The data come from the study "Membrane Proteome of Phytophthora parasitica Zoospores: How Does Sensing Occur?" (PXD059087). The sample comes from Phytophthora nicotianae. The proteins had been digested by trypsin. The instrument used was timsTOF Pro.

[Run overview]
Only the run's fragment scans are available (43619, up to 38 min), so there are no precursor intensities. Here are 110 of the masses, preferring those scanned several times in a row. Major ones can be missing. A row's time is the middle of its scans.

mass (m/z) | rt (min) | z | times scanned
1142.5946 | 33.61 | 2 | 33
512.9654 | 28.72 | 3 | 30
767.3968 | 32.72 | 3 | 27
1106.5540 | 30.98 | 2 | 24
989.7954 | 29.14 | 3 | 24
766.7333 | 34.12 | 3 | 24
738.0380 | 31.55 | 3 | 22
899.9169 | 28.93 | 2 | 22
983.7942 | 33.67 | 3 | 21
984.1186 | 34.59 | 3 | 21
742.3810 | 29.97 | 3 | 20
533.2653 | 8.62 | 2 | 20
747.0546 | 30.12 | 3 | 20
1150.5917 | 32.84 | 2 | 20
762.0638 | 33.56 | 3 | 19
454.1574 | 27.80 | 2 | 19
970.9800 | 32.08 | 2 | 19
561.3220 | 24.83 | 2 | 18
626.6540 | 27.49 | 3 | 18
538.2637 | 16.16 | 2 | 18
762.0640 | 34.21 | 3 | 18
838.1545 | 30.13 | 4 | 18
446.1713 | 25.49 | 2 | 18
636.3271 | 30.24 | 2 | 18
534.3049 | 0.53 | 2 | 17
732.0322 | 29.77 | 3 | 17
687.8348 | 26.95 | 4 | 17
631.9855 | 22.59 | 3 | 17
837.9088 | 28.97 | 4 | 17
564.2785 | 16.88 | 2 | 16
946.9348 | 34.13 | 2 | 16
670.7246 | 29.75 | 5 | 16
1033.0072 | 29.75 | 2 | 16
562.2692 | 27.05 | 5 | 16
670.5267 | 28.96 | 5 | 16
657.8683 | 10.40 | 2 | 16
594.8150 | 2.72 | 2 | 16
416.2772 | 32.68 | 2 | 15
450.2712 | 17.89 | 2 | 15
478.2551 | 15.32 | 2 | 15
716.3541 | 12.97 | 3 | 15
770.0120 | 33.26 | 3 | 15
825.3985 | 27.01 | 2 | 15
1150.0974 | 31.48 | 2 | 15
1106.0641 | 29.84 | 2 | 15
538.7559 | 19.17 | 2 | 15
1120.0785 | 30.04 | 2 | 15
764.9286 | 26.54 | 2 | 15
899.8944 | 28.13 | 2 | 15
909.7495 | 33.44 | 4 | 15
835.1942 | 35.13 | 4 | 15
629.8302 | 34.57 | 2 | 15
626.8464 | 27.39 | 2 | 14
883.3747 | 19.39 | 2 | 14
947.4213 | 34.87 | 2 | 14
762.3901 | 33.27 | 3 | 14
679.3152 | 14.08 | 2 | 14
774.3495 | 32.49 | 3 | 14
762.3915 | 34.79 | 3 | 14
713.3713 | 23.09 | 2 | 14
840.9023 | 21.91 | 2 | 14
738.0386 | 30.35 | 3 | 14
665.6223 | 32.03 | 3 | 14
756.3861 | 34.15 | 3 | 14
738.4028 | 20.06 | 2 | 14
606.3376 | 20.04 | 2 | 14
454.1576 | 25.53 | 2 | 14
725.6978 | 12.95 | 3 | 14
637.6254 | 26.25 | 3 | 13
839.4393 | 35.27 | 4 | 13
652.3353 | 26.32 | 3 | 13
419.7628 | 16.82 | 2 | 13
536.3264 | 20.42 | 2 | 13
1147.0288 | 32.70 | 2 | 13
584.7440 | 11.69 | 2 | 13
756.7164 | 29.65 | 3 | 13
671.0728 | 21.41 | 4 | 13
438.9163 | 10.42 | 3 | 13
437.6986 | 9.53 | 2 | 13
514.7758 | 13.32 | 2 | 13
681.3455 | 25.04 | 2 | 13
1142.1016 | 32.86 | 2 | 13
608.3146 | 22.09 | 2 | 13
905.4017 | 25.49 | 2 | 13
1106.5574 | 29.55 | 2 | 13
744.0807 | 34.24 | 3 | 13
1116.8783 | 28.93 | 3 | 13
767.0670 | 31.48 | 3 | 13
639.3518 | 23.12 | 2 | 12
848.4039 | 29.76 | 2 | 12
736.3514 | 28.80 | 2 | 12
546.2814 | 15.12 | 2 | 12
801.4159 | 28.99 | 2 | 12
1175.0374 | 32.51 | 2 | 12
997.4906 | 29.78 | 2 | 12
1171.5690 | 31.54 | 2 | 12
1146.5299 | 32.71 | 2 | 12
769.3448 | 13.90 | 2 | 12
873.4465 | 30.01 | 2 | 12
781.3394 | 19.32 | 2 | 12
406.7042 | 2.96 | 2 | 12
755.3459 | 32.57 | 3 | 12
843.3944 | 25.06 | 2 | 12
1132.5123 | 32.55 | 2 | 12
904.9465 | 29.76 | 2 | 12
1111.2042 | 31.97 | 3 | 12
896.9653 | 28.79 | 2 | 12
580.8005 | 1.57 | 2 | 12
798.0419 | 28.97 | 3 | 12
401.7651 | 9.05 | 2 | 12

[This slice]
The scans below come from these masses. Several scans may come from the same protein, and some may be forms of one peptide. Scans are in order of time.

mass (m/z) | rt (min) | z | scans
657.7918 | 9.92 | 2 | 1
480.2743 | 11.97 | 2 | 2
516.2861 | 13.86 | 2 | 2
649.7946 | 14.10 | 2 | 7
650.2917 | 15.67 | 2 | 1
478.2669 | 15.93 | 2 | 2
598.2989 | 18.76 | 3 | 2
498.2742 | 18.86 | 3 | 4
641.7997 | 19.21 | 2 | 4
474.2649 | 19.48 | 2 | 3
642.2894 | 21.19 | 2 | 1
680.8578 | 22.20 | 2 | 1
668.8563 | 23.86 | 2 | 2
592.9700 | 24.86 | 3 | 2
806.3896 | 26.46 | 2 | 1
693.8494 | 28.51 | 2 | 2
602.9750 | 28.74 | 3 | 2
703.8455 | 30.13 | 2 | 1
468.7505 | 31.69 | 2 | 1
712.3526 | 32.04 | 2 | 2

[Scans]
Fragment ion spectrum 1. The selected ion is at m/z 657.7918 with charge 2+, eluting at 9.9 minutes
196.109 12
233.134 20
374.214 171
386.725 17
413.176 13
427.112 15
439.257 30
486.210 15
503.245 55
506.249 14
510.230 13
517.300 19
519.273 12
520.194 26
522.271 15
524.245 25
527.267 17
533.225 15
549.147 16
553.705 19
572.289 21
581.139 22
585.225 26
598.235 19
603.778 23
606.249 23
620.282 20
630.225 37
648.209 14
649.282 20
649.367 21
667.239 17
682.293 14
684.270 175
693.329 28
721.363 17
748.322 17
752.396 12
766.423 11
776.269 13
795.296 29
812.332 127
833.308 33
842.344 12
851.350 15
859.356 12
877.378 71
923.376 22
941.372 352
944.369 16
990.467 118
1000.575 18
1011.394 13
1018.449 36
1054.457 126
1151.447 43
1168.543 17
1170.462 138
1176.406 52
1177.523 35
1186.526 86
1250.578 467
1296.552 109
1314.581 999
Likeliest peptide: M[+15.9949]LIEQC[+57.0215]TEM[+15.9949]K - secure, 99%
Protein: G-protein alpha subunit 1 (AM587_10017707, A0A0W8AZ82)
What each peak is:
- a2, 233.134
- b3, 374.214
- b4-CH4SO, 439.257
- b4, 503.245
- y4, 524.245
- precursor-NH3++, 649.282
- y5-NH3, 667.239
- y5, 684.270
- y6-NH3, 795.296
- y6, 812.332
- y7-CH4SO, 877.378
- y7-H2O, 923.376
- y7, 941.372
- y8, 1054.457
- b9-NH3, 1151.447
- precursor, 1314.581

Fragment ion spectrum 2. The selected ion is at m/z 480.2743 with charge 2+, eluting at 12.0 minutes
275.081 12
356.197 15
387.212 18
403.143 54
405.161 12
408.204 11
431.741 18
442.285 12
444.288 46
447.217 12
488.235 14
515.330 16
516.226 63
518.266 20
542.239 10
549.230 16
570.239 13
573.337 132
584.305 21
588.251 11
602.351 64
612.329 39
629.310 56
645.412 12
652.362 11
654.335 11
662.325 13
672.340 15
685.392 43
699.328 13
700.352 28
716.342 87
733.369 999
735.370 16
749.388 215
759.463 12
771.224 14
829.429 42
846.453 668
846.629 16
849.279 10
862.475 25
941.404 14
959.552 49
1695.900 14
Likeliest peptide: ILC[+57.0215]NQLAK - secure, 99%
Protein: Amidase domain-containing protein (L915_11470, W2GJP1)
What each peak is:
- int. C[+57.0215]N, 275.081
- int. NQL, 356.197
- b3, 387.212
- int. C[+57.0215]NQ, 403.143
- int. LC[+57.0215]NQ, 516.226
- y5, 573.337
- b5, 629.310
- y6-NH3, 716.342
- y6, 733.369
- y7-NH3, 829.429
- y7, 846.453

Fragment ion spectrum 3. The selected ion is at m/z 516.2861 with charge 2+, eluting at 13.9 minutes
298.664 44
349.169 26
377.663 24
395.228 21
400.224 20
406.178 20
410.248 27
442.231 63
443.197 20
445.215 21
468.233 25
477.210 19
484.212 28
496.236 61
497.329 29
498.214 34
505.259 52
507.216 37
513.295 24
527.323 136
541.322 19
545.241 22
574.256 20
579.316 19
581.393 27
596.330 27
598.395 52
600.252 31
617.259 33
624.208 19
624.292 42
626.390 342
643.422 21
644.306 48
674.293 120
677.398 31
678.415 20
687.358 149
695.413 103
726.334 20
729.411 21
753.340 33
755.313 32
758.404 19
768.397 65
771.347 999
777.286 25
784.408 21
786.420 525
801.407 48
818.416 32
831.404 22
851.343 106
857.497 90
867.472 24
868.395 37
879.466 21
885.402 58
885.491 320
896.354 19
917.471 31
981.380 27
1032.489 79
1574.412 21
Likeliest peptide: LKGEVVC[+57.0215]VQ - probable, 95%
Protein: G-protein alpha subunit 1 (AM587_10017707, A0A0W8AZ82)
What each peak is:
- y3, 406.178
- b5, 527.323
- a6, 598.395
- b6, 626.390
- b7, 786.420
- a8, 857.497
- b8-H2O, 867.472
- b8, 885.491

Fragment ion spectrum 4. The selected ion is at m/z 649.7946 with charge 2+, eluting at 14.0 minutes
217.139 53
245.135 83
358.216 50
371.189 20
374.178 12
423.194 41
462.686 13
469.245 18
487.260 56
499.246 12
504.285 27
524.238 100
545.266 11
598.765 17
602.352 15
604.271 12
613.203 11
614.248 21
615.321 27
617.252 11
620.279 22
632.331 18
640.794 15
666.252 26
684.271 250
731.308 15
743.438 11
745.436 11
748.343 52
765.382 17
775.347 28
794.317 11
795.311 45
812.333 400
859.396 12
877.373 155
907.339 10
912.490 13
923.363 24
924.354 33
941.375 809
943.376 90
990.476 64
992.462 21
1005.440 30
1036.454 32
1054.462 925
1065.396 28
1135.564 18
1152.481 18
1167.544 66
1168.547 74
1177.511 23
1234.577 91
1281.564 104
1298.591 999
Compared with scan 1, this peptide measures about 15.99 Da lighter. The peaks in common include that scan's y4, y5, y6, y7 and y8. Moved by the same mass: scan 1's b3 to 358.216, b4 to 487.260.
Likeliest peptide: MLIEQC[+57.0215]TEM[+15.9949]K - secure, 99%
Protein: G-protein alpha subunit 1 (AM587_10017707, A0A0W8AZ82)
What each peak is:
- a2, 217.139
- b2, 245.135
- b3, 358.216
- y3, 423.194
- b4-H2O, 469.245
- b4, 487.260
- y4, 524.238
- b5, 615.321
- precursor-H2O++, 640.794
- y5-H2O, 666.252
- y5, 684.271
- b6, 775.347
- y6-H2O, 794.317
- y6-NH3, 795.311
- y6, 812.333
- y7-CH4SO, 877.373
- y7-H2O, 923.363
- y7-NH3, 924.354
- y7, 941.375
- b8, 1005.440
- y8-H2O, 1036.454
- y8, 1054.462
- b9, 1152.481
- y9, 1167.544
- y9 iso1, 1168.547
- precursor, 1298.591

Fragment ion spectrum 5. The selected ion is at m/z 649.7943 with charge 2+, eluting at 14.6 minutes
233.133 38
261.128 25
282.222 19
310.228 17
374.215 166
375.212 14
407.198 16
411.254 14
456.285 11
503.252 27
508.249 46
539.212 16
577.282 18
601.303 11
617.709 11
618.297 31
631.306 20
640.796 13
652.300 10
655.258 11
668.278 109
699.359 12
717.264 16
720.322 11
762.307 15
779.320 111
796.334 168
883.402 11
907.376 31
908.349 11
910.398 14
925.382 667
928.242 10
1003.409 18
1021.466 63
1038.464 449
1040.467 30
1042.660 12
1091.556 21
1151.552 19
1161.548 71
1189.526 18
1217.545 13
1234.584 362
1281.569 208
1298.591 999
Compared with scan 1, the neutral mass is about 15.99 Da lighter. The peaks in common include scan 1's b3 and b4. Shifted by that mass: scan 1's y4 to 508.249, y5 to 668.278, y6 to 796.334, y7 to 925.382, y8 to 1038.464.
Likeliest peptide: M[+15.9949]LIEQC[+57.0215]TEMK - secure, 99%
Protein: G-protein alpha subunit 1 (AM587_10017707, A0A0W8AZ82)
What each peak is:
- a2, 233.133
- b2, 261.128
- b3, 374.215
- y3, 407.198
- b4, 503.252
- y4, 508.249
- b5, 631.306
- precursor-H2O++, 640.796
- y5, 668.278
- y6-NH3, 779.320
- y6, 796.334
- y7-H2O, 907.376
- y7-NH3, 908.349
- y7, 925.382
- y8, 1038.464
- y9, 1151.552
- precursor, 1298.591

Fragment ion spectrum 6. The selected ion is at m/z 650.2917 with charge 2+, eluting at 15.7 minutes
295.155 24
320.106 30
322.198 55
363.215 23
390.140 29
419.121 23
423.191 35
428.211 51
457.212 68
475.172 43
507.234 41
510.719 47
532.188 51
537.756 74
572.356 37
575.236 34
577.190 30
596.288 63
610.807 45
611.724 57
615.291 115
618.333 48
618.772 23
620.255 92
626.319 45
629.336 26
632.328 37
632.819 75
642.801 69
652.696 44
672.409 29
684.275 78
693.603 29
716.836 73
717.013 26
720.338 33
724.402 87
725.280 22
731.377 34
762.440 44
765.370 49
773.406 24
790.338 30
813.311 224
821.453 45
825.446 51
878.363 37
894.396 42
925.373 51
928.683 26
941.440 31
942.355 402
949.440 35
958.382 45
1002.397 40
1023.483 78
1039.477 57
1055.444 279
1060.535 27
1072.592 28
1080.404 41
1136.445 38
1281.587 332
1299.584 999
Relative to scan 4, this peptide measures about 0.99 Da heavier. Recurring here: scan 4's y3 and y5. Moved by the same mass: scan 4's y6 to 813.311, y7 to 942.355, y8 to 1055.444.
Likeliest peptide: MLIEQ[+0.9840]C[+57.0215]TEM[+15.9949]K - secure, 99%
Protein: G-protein alpha subunit 1 (AM587_10017707, A0A0W8AZ82)
What each peak is:
- int. EQ[+0.9840]C[+57.0215], 419.121
- y3, 423.191
- y5, 684.275
- y6, 813.311
- y7, 942.355
- y8, 1055.444

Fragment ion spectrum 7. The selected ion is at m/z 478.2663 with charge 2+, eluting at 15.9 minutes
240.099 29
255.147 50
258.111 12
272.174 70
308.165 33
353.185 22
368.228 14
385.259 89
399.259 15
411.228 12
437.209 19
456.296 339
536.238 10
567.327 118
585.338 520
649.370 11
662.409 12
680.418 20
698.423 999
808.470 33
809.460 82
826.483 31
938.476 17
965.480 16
Likeliest peptide: EQIEPALR - favoured, 65%; else EQEIPALR - outside chance, 10%; else other - outside chance, 25%
The order of two neighbouring residues is in doubt.
What each peak is (first sequence):
- b2-H2O, 240.099
- b2, 258.111
- b3-H2O, 353.185
- int. IEPA, 411.228
- y4, 456.296
- y5-H2O, 567.327
- y5, 585.338
- y6-H2O, 680.418
- y6, 698.423
- y7-H2O, 808.470
- y7-NH3, 809.460
- y7, 826.483

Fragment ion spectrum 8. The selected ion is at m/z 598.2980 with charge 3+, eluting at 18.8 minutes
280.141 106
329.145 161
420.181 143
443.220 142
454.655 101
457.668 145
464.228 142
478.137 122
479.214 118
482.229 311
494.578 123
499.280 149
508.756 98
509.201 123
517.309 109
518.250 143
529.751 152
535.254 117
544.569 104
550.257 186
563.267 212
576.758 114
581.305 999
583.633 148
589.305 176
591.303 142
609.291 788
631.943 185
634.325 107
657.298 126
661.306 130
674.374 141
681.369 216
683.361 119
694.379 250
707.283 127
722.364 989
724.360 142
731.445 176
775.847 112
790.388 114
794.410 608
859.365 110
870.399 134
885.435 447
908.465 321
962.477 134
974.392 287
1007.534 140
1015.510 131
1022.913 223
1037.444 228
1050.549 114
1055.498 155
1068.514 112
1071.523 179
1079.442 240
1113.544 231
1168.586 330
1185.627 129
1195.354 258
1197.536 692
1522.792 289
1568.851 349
Likeliest peptide: HC[+57.0215]TPIIYNNVVTSM[+15.9949]K - probable, 90%
Protein: G-protein alpha subunit 1 (AM587_10017707, A0A0W8AZ82)
What each peak is:
- b7++, 443.220
- y4-H2O, 464.228
- y4, 482.229
- y5, 581.305
- b5, 609.291
- a6, 694.379
- b6, 722.364
- y7, 794.410
- b7, 885.435
- y8, 908.465
- y9, 1071.523
- b9, 1113.544

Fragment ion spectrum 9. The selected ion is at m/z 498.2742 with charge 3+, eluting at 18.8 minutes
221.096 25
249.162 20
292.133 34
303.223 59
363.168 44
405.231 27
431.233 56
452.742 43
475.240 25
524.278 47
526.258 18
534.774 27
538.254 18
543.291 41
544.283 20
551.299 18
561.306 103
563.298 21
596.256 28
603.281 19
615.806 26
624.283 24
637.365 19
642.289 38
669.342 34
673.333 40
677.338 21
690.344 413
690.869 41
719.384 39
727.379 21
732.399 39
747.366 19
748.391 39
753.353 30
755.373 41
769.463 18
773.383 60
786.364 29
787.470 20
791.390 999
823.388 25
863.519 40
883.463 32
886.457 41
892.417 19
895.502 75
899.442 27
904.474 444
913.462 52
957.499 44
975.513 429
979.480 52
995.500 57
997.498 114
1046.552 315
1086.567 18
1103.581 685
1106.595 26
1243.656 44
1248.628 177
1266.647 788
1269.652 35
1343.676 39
Likeliest peptide: ILYGAALTEEEKR - secure, 99%
Protein: G-protein alpha subunit 1 (AM587_10017707, A0A0W8AZ82)
What each peak is:
- int. YGA, 292.133
- int. YGAA, 363.168
- y7++, 452.742
- y4-H2O, 543.291
- y4-NH3, 544.283
- y4, 561.306
- y5, 690.344
- y6-H2O, 773.383
- y6, 791.390
- y7-H2O, 886.457
- y7, 904.474
- y8-H2O, 957.499
- y8, 975.513
- y9, 1046.552
- y10, 1103.581
- y11-H2O, 1248.628
- y11, 1266.647

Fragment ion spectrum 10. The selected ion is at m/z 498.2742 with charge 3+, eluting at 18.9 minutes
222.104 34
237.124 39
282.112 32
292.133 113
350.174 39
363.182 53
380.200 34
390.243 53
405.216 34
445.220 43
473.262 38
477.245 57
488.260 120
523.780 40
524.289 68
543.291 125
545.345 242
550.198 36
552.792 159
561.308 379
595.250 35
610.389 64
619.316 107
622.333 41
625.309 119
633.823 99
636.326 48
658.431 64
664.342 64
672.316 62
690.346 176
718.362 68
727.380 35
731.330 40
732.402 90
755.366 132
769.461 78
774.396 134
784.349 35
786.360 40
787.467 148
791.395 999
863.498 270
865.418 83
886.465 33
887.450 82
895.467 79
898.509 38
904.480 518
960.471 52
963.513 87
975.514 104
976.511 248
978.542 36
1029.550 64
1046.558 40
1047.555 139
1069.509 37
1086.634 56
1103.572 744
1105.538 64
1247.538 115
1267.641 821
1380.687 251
Same precursor as scan 9 and at about the same time. Shared peaks include that scan's y4, y5, y6, y7, y8, y9 and y10.
Likeliest peptide: ILYGAALTEEEKR - secure, 99%
Protein: G-protein alpha subunit 1 (AM587_10017707, A0A0W8AZ82)
What each peak is:
- int. YGA, 292.133
- b3, 390.243
- int. LYGA, 405.216
- y8++, 488.260
- y9++, 523.780
- y4-H2O, 543.291
- y4, 561.308
- y11-NH3++, 625.309
- y11++, 633.823
- y5, 690.346
- y6, 791.395
- y7-H2O, 886.465
- y7-NH3, 887.450
- y7, 904.480
- y8, 975.514
- y9, 1046.558
- y10, 1103.572

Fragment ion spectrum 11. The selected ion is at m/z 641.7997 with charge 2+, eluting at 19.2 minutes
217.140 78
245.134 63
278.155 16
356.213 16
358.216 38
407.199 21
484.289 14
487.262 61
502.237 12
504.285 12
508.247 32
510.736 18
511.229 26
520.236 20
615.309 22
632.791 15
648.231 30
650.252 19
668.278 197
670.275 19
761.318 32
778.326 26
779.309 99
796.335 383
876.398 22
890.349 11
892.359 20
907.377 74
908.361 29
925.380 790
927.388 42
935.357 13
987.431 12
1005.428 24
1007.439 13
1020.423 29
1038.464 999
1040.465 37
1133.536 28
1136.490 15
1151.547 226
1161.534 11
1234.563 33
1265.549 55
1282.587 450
Relative to scan 5, the neutral mass is about 15.99 Da lighter. The peaks in common include scan 5's y3, y4, y5, y6, y7, y8 and y9. Shifted by that mass: that scan's b2 to 245.134, b3 to 358.216, b4 to 487.262.
Likeliest peptide: MLIEQC[+57.0215]TEMK - secure, 99%
Protein: G-protein alpha subunit 1 (AM587_10017707, A0A0W8AZ82)
What each peak is:
- a2, 217.140
- b2, 245.134
- y2, 278.155
- b3, 358.216
- y3, 407.199
- b4, 487.262
- y4, 508.247
- y8-H2O++, 510.736
- y8-NH3++, 511.229
- precursor-H2O++, 632.791
- y5, 668.278
- y6-H2O, 778.326
- y6-NH3, 779.309
- y6, 796.335
- b7, 876.398
- y7-H2O, 907.377
- y7-NH3, 908.361
- y7, 925.380
- b8-H2O, 987.431
- y8, 1038.464
- y9-H2O, 1133.536
- b9, 1136.490
- y9, 1151.547
- precursor, 1282.587

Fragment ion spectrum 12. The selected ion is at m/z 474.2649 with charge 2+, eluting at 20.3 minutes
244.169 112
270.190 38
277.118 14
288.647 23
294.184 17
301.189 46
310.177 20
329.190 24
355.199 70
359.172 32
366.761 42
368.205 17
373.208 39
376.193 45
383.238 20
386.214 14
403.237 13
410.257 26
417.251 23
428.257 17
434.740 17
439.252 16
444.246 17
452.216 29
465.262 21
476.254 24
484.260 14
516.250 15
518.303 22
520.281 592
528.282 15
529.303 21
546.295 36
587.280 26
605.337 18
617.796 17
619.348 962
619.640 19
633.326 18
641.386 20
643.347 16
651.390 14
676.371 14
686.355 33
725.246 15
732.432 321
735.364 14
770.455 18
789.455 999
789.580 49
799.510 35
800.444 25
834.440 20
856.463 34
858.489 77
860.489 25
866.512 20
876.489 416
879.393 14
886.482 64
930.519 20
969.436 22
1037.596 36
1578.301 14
Likeliest peptide: ASGLVFEPK - secure, 99%
Protein: AMP-dependent synthetase/ligase domain-containing protein (L914_12189, W2N0N6)
What each peak is:
- y2, 244.169
- int. FE, 277.118
- a4, 301.189
- y5++, 310.177
- b4, 329.190
- y3-H2O, 355.199
- y3, 373.208
- int. GLVF, 417.251
- b5, 428.257
- precursor-H2O++, 465.262
- y4, 520.281
- y5, 619.348
- b7-H2O, 686.355
- y6, 732.432
- y7, 789.455
- y8-H2O, 858.489
- y8, 876.489

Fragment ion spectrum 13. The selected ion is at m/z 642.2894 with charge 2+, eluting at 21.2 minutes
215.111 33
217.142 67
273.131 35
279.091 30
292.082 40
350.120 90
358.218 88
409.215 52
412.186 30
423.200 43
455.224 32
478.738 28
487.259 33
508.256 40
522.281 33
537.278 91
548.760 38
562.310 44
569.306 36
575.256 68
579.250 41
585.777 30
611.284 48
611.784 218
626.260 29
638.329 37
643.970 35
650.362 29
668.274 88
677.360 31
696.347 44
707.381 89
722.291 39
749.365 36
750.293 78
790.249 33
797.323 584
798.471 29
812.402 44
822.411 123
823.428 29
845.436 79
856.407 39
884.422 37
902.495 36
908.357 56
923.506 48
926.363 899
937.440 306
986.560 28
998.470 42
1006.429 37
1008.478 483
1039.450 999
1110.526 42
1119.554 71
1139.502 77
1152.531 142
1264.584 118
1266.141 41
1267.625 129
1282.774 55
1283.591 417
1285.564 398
Compared with scan 11, the neutral mass is about 0.98 Da heavier. The peaks in common include that scan's b3, b4 and y5. Moved by the same mass: that scan's y6 to 797.323, y7 to 926.363, y8 to 1039.450, y9 to 1152.531.
Likeliest peptide: MLIEQ[+0.9840]C[+57.0215]TEMK - secure, 99%
Protein: G-protein alpha subunit 1 (AM587_10017707, A0A0W8AZ82)
What each peak is:
- b3, 358.218
- b4, 487.259
- y5, 668.274
- y6, 797.323
- y7-H2O, 908.357
- y7, 926.363
- b8, 1006.429
- y8, 1039.450
- y9, 1152.531

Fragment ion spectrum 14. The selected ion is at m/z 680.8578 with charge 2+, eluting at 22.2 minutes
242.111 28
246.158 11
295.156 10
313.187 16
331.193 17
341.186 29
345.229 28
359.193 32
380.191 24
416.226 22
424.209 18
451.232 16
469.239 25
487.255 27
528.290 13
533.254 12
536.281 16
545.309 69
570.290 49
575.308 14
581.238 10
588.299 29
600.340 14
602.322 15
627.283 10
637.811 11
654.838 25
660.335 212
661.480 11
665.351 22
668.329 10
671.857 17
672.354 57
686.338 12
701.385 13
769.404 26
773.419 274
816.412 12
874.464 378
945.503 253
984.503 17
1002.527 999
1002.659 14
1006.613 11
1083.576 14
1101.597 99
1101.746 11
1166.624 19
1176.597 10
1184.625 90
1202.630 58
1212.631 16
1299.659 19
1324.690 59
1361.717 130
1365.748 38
Likeliest peptide: ASTVGATLDEAVAR - secure, 99%
Protein: AMP-dependent synthetase/ligase domain-containing protein (L914_12189, W2N0N6)
What each peak is:
- b3-H2O, 242.111
- y2, 246.158
- b4-H2O, 341.186
- y3, 345.229
- b4, 359.193
- b6-H2O, 469.239
- b6, 487.255
- y5, 545.309
- b7-H2O, 570.290
- b7, 588.299
- y6, 660.335
- precursor-H2O++, 671.857
- precursor-NH3++, 672.354
- b8, 701.385
- y7, 773.419
- b9, 816.412
- y8, 874.464
- y9, 945.503
- y10-H2O, 984.503
- y10, 1002.527
- y11-H2O, 1083.576
- y11, 1101.597
- y12-H2O, 1184.625
- y12, 1202.630

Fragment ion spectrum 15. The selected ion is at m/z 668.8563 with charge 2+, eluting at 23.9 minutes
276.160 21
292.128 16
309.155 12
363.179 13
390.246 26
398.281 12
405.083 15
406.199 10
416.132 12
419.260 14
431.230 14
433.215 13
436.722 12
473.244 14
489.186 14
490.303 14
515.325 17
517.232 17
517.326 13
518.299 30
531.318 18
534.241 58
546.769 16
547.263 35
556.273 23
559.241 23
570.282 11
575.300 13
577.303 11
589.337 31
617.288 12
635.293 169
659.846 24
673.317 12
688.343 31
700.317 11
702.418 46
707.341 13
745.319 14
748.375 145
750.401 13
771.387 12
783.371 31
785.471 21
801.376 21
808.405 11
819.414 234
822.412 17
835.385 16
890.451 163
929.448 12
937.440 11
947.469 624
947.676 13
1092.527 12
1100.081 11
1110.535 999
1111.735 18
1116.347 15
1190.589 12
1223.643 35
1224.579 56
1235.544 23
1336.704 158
Against scan 9, the neutral mass is about 156.10 Da lighter. Shifted by that mass: that scan's y5 to 534.241 (y4 here), y6 to 635.293 (y5 here), y7 to 748.375 (y6 here), y8 to 819.414 (y7 here), y9 to 890.451 (y8 here).
Likeliest peptide: ILYGAALTEEEK - secure, 99%
Protein: G-protein alpha subunit 1 (AM587_10017707, A0A0W8AZ82)
What each peak is:
- y2, 276.160
- int. YGA, 292.128
- b3, 390.246
- y8-H2O++, 436.722
- int. TEEE, 489.186
- a5, 490.303
- b5, 518.299
- y4, 534.241
- y10-H2O++, 546.769
- y10-NH3++, 547.263
- b6, 589.337
- y5-H2O, 617.288
- y5, 635.293
- precursor-H2O++, 659.846
- b7, 702.418
- y6, 748.375
- b8-H2O, 785.471
- y7, 819.414
- y8, 890.451
- y9-H2O, 929.448
- y9, 947.469
- y10-H2O, 1092.527
- y10, 1110.535
- b11, 1190.589
- precursor, 1336.704

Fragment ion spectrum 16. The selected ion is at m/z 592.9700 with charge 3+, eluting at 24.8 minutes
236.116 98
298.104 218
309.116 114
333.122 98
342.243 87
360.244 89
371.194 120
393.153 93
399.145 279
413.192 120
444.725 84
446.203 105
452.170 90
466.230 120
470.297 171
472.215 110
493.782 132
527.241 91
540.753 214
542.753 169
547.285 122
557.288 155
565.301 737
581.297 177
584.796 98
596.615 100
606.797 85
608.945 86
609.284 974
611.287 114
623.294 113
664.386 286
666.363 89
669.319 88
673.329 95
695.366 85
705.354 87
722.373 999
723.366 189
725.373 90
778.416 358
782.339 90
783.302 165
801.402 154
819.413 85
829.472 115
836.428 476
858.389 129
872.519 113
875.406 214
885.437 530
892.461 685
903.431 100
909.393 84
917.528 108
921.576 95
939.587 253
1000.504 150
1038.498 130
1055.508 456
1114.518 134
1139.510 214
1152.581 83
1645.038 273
Compared with scan 8, the neutral mass is about 15.98 Da lighter. Recurring here: scan 8's b5, b6 and b7. Shifted by that mass: that scan's y7 to 778.416, y8 to 892.461.
Likeliest peptide: HC[+57.0215]TPIIYNNVVTSMK - secure, 99%
Protein: G-protein alpha subunit 1 (AM587_10017707, A0A0W8AZ82)
What each peak is:
- b3, 399.145
- y4, 466.230
- y5-H2O, 547.285
- y5, 565.301
- y10++, 584.796
- b10++, 606.797
- b5, 609.284
- b6, 722.373
- y7, 778.416
- b7, 885.437
- y8, 892.461
- y9-NH3, 1038.498
- y9, 1055.508

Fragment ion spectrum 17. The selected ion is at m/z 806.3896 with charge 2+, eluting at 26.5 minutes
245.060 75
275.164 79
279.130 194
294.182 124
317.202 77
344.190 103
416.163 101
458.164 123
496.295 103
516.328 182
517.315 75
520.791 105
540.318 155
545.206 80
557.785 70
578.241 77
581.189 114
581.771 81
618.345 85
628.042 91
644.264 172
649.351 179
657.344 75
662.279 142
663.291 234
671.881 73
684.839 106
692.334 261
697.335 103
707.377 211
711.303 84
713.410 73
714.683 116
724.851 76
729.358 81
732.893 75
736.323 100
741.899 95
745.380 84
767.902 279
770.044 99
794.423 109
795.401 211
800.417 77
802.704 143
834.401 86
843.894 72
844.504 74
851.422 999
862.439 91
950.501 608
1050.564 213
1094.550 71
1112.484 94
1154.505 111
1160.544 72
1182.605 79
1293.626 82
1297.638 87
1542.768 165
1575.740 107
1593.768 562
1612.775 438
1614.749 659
Likeliest peptide: VESC[+57.0215]SVVGSGLENFK - probable, 90%
Protein: AMP-dependent synthetase/ligase domain-containing protein (L914_12189, W2N0N6)
What each peak is:
- y2, 294.182
- b4-H2O, 458.164
- b5-H2O, 545.206
- b6-H2O, 644.264
- b6, 662.279
- y13++, 692.334
- y6, 707.377
- y8-NH3, 834.401
- y8, 851.422
- y9, 950.501

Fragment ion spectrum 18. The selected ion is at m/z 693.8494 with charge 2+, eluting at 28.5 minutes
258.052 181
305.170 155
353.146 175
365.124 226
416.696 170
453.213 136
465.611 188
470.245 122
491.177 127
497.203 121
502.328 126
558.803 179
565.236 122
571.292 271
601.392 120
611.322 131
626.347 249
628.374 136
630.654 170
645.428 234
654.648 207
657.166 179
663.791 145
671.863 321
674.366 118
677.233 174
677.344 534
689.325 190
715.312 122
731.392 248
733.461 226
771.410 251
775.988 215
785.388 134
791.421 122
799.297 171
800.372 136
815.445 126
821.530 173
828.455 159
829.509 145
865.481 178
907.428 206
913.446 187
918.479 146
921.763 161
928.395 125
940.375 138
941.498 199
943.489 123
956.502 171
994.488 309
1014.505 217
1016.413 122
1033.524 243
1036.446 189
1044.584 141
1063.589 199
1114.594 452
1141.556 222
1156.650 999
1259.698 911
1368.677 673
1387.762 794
Likeliest peptide: no confident match

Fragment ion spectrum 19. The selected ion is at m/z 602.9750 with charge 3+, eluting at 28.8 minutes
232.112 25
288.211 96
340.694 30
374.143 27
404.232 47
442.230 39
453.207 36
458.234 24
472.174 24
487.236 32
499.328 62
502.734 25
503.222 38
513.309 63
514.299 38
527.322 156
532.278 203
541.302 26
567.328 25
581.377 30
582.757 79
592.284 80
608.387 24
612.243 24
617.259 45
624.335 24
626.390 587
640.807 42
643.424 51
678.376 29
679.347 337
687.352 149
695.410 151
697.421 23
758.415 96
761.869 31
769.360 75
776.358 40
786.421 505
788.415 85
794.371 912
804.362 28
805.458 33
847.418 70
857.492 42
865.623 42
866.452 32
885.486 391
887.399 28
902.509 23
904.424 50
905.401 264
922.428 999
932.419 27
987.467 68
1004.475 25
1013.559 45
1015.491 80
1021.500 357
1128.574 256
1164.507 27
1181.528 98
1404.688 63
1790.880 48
Against scan 3, this peptide measures about 775.35 Da heavier. Recurring here: that scan's b5, b6, b7 and b8. Shifted by that mass: scan 3's y3 to 1181.528 (y9 here).
Likeliest peptide: LKGEVVC[+57.0215]VQDFEDIR - secure, 99%
Protein: G-protein alpha subunit 1 (AM587_10017707, A0A0W8AZ82)
What each peak is:
- y7-NH3++, 453.207
- int. VC[+57.0215]VQ, 487.236
- a5, 499.328
- y8-NH3++, 502.734
- b5, 527.322
- y4, 532.278
- y9-NH3++, 582.757
- b6-H2O, 608.387
- b6, 626.390
- y10++, 640.807
- y5, 679.347
- y6-H2O, 776.358
- b7, 786.421
- y6, 794.371
- y14++, 847.418
- a8, 857.492
- b8, 885.486
- y7-H2O, 904.424
- y7-NH3, 905.401
- y7, 922.428
- y8-NH3, 1004.475
- b9, 1013.559
- y8, 1021.500
- b10, 1128.574
- y9-NH3, 1164.507
- y9, 1181.528
- b12, 1404.688

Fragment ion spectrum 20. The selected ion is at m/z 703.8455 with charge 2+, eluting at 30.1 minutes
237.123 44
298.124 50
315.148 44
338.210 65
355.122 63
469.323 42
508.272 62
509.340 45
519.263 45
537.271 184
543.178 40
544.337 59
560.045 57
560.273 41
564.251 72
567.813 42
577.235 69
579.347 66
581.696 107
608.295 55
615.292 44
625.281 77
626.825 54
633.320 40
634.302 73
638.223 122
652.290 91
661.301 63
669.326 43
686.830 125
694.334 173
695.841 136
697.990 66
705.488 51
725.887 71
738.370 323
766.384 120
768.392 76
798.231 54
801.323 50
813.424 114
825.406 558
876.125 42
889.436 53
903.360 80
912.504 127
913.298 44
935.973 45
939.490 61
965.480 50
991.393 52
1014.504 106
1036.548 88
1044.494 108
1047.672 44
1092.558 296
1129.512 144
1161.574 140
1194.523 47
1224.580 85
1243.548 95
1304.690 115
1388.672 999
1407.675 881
Likeliest peptide: QGEGPLSLEDFSK - probable, 90%
Protein: a variant or close relative of Amidase domain-containing protein (L915_11470, W2GJP1)
What each peak is:
- b4-NH3, 355.122
- y5, 625.281
- b7-NH3, 652.290
- b7, 669.326
- y6, 738.370
- y7, 825.406
- y10, 1092.558
- b12-NH3, 1243.548

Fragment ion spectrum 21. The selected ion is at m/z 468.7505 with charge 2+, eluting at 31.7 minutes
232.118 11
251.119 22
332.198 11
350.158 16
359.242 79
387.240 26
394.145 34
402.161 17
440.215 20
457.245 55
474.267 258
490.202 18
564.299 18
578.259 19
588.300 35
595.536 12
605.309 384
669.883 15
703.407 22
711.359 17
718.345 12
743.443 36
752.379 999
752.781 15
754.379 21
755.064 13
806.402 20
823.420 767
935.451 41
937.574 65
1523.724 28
Likeliest peptide: LAFMDALR - secure, 99%
Protein: EF-hand domain-containing protein (L917_06380, W2LGU1)
What each peak is:
- b3, 332.198
- y3, 359.242
- int. FMD, 394.145
- y4-NH3, 457.245
- y4, 474.267
- b5, 578.259
- y5, 605.309
- y6, 752.379
- y7, 823.420

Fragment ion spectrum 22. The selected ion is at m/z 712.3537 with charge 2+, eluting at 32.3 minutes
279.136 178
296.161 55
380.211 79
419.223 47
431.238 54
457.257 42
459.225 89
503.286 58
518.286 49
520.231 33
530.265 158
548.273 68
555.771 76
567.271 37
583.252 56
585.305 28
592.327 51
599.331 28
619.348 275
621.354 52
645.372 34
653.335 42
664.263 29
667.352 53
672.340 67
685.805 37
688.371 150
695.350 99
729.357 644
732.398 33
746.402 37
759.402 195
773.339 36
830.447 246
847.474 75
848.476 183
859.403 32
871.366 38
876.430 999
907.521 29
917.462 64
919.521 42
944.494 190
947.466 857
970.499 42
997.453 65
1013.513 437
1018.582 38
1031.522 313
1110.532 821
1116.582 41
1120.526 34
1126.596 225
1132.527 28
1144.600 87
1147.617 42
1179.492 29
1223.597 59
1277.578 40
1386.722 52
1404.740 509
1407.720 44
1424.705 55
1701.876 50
Likeliest peptide: EAIYAFGSQYFK - secure, 99%
Protein: EF-hand domain-containing protein (L917_06380, W2LGU1)
What each peak is:
- b3-H2O, 296.161
- b4-H2O, 459.225
- b5-H2O, 530.265
- b5, 548.273
- y9++, 555.771
- y4, 585.305
- a6, 667.352
- y5, 672.340
- b6, 695.350
- y6, 729.357
- y7-NH3, 859.403
- y7, 876.430
- y8, 947.466
- y9, 1110.532
- y10, 1223.597
- b11, 1277.578

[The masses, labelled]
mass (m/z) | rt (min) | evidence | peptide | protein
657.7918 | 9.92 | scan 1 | M[+15.9949]LIEQC[+57.0215]TEM[+15.9949]K | G-protein alpha subunit 1 (A0A0W8AZ82)
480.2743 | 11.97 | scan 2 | ILC[+57.0215]NQLAK | Amidase domain-containing protein (W2GJP1)
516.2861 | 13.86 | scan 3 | LKGEVVC[+57.0215]VQ | G-protein alpha subunit 1 (A0A0W8AZ82)
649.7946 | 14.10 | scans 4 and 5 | MLIEQC[+57.0215]TEM[+15.9949]K | G-protein alpha subunit 1 (A0A0W8AZ82)
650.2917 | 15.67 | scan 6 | MLIEQ[+0.9840]C[+57.0215]TEM[+15.9949]K | G-protein alpha subunit 1 (A0A0W8AZ82)
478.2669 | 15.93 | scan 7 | EQIEPALR (uncertain) | -
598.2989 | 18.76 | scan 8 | HC[+57.0215]TPIIYNNVVTSM[+15.9949]K | G-protein alpha subunit 1 (A0A0W8AZ82)
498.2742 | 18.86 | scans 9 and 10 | ILYGAALTEEEKR | G-protein alpha subunit 1 (A0A0W8AZ82)
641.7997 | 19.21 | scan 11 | MLIEQC[+57.0215]TEMK | G-protein alpha subunit 1 (A0A0W8AZ82)
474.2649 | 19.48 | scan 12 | ASGLVFEPK | AMP-dependent synthetase/ligase domain-containing protein (W2N0N6)
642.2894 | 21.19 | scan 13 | MLIEQ[+0.9840]C[+57.0215]TEMK | G-protein alpha subunit 1 (A0A0W8AZ82)
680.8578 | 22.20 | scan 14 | ASTVGATLDEAVAR | AMP-dependent synthetase/ligase domain-containing protein (W2N0N6)
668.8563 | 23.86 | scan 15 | ILYGAALTEEEK | G-protein alpha subunit 1 (A0A0W8AZ82)
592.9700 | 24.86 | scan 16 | HC[+57.0215]TPIIYNNVVTSMK | G-protein alpha subunit 1 (A0A0W8AZ82)
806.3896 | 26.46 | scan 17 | VESC[+57.0215]SVVGSGLENFK | AMP-dependent synthetase/ligase domain-containing protein (W2N0N6)
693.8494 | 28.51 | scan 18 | not assigned | -
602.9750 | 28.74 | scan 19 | LKGEVVC[+57.0215]VQDFEDIR | G-protein alpha subunit 1 (A0A0W8AZ82)
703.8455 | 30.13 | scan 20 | QGEGPLSLEDFSK | a variant or close relative of Amidase domain-containing protein (W2GJP1)
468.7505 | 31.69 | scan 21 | LAFMDALR | EF-hand domain-containing protein (W2LGU1)
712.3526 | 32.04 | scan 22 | EAIYAFGSQYFK | EF-hand domain-containing protein (W2LGU1)

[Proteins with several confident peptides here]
- Scans 1, 3, 4, 5, 6, 8, 9, 10, 11, 13, 15, 16 and 19: 6 peptides of G-protein alpha subunit 1 (AM587_10017707, A0A0W8AZ82). These scans cover residues 58-110 of its 355 residues.
- Scans 2 and 20: 2 peptides of Amidase domain-containing protein (L915_11470, W2GJP1) or of its close relatives.
- Scans 12, 14 and 17: 3 peptides of AMP-dependent synthetase/ligase domain-containing protein (L914_12189, W2N0N6). These scans cover residues 20-33, 122-130 and 291-305 of its 307 residues.
- Scans 21 and 22: 2 peptides of EF-hand domain-containing protein (L917_06380, W2LGU1). These scans cover residues 37-48 and 206-213 of its 457 residues.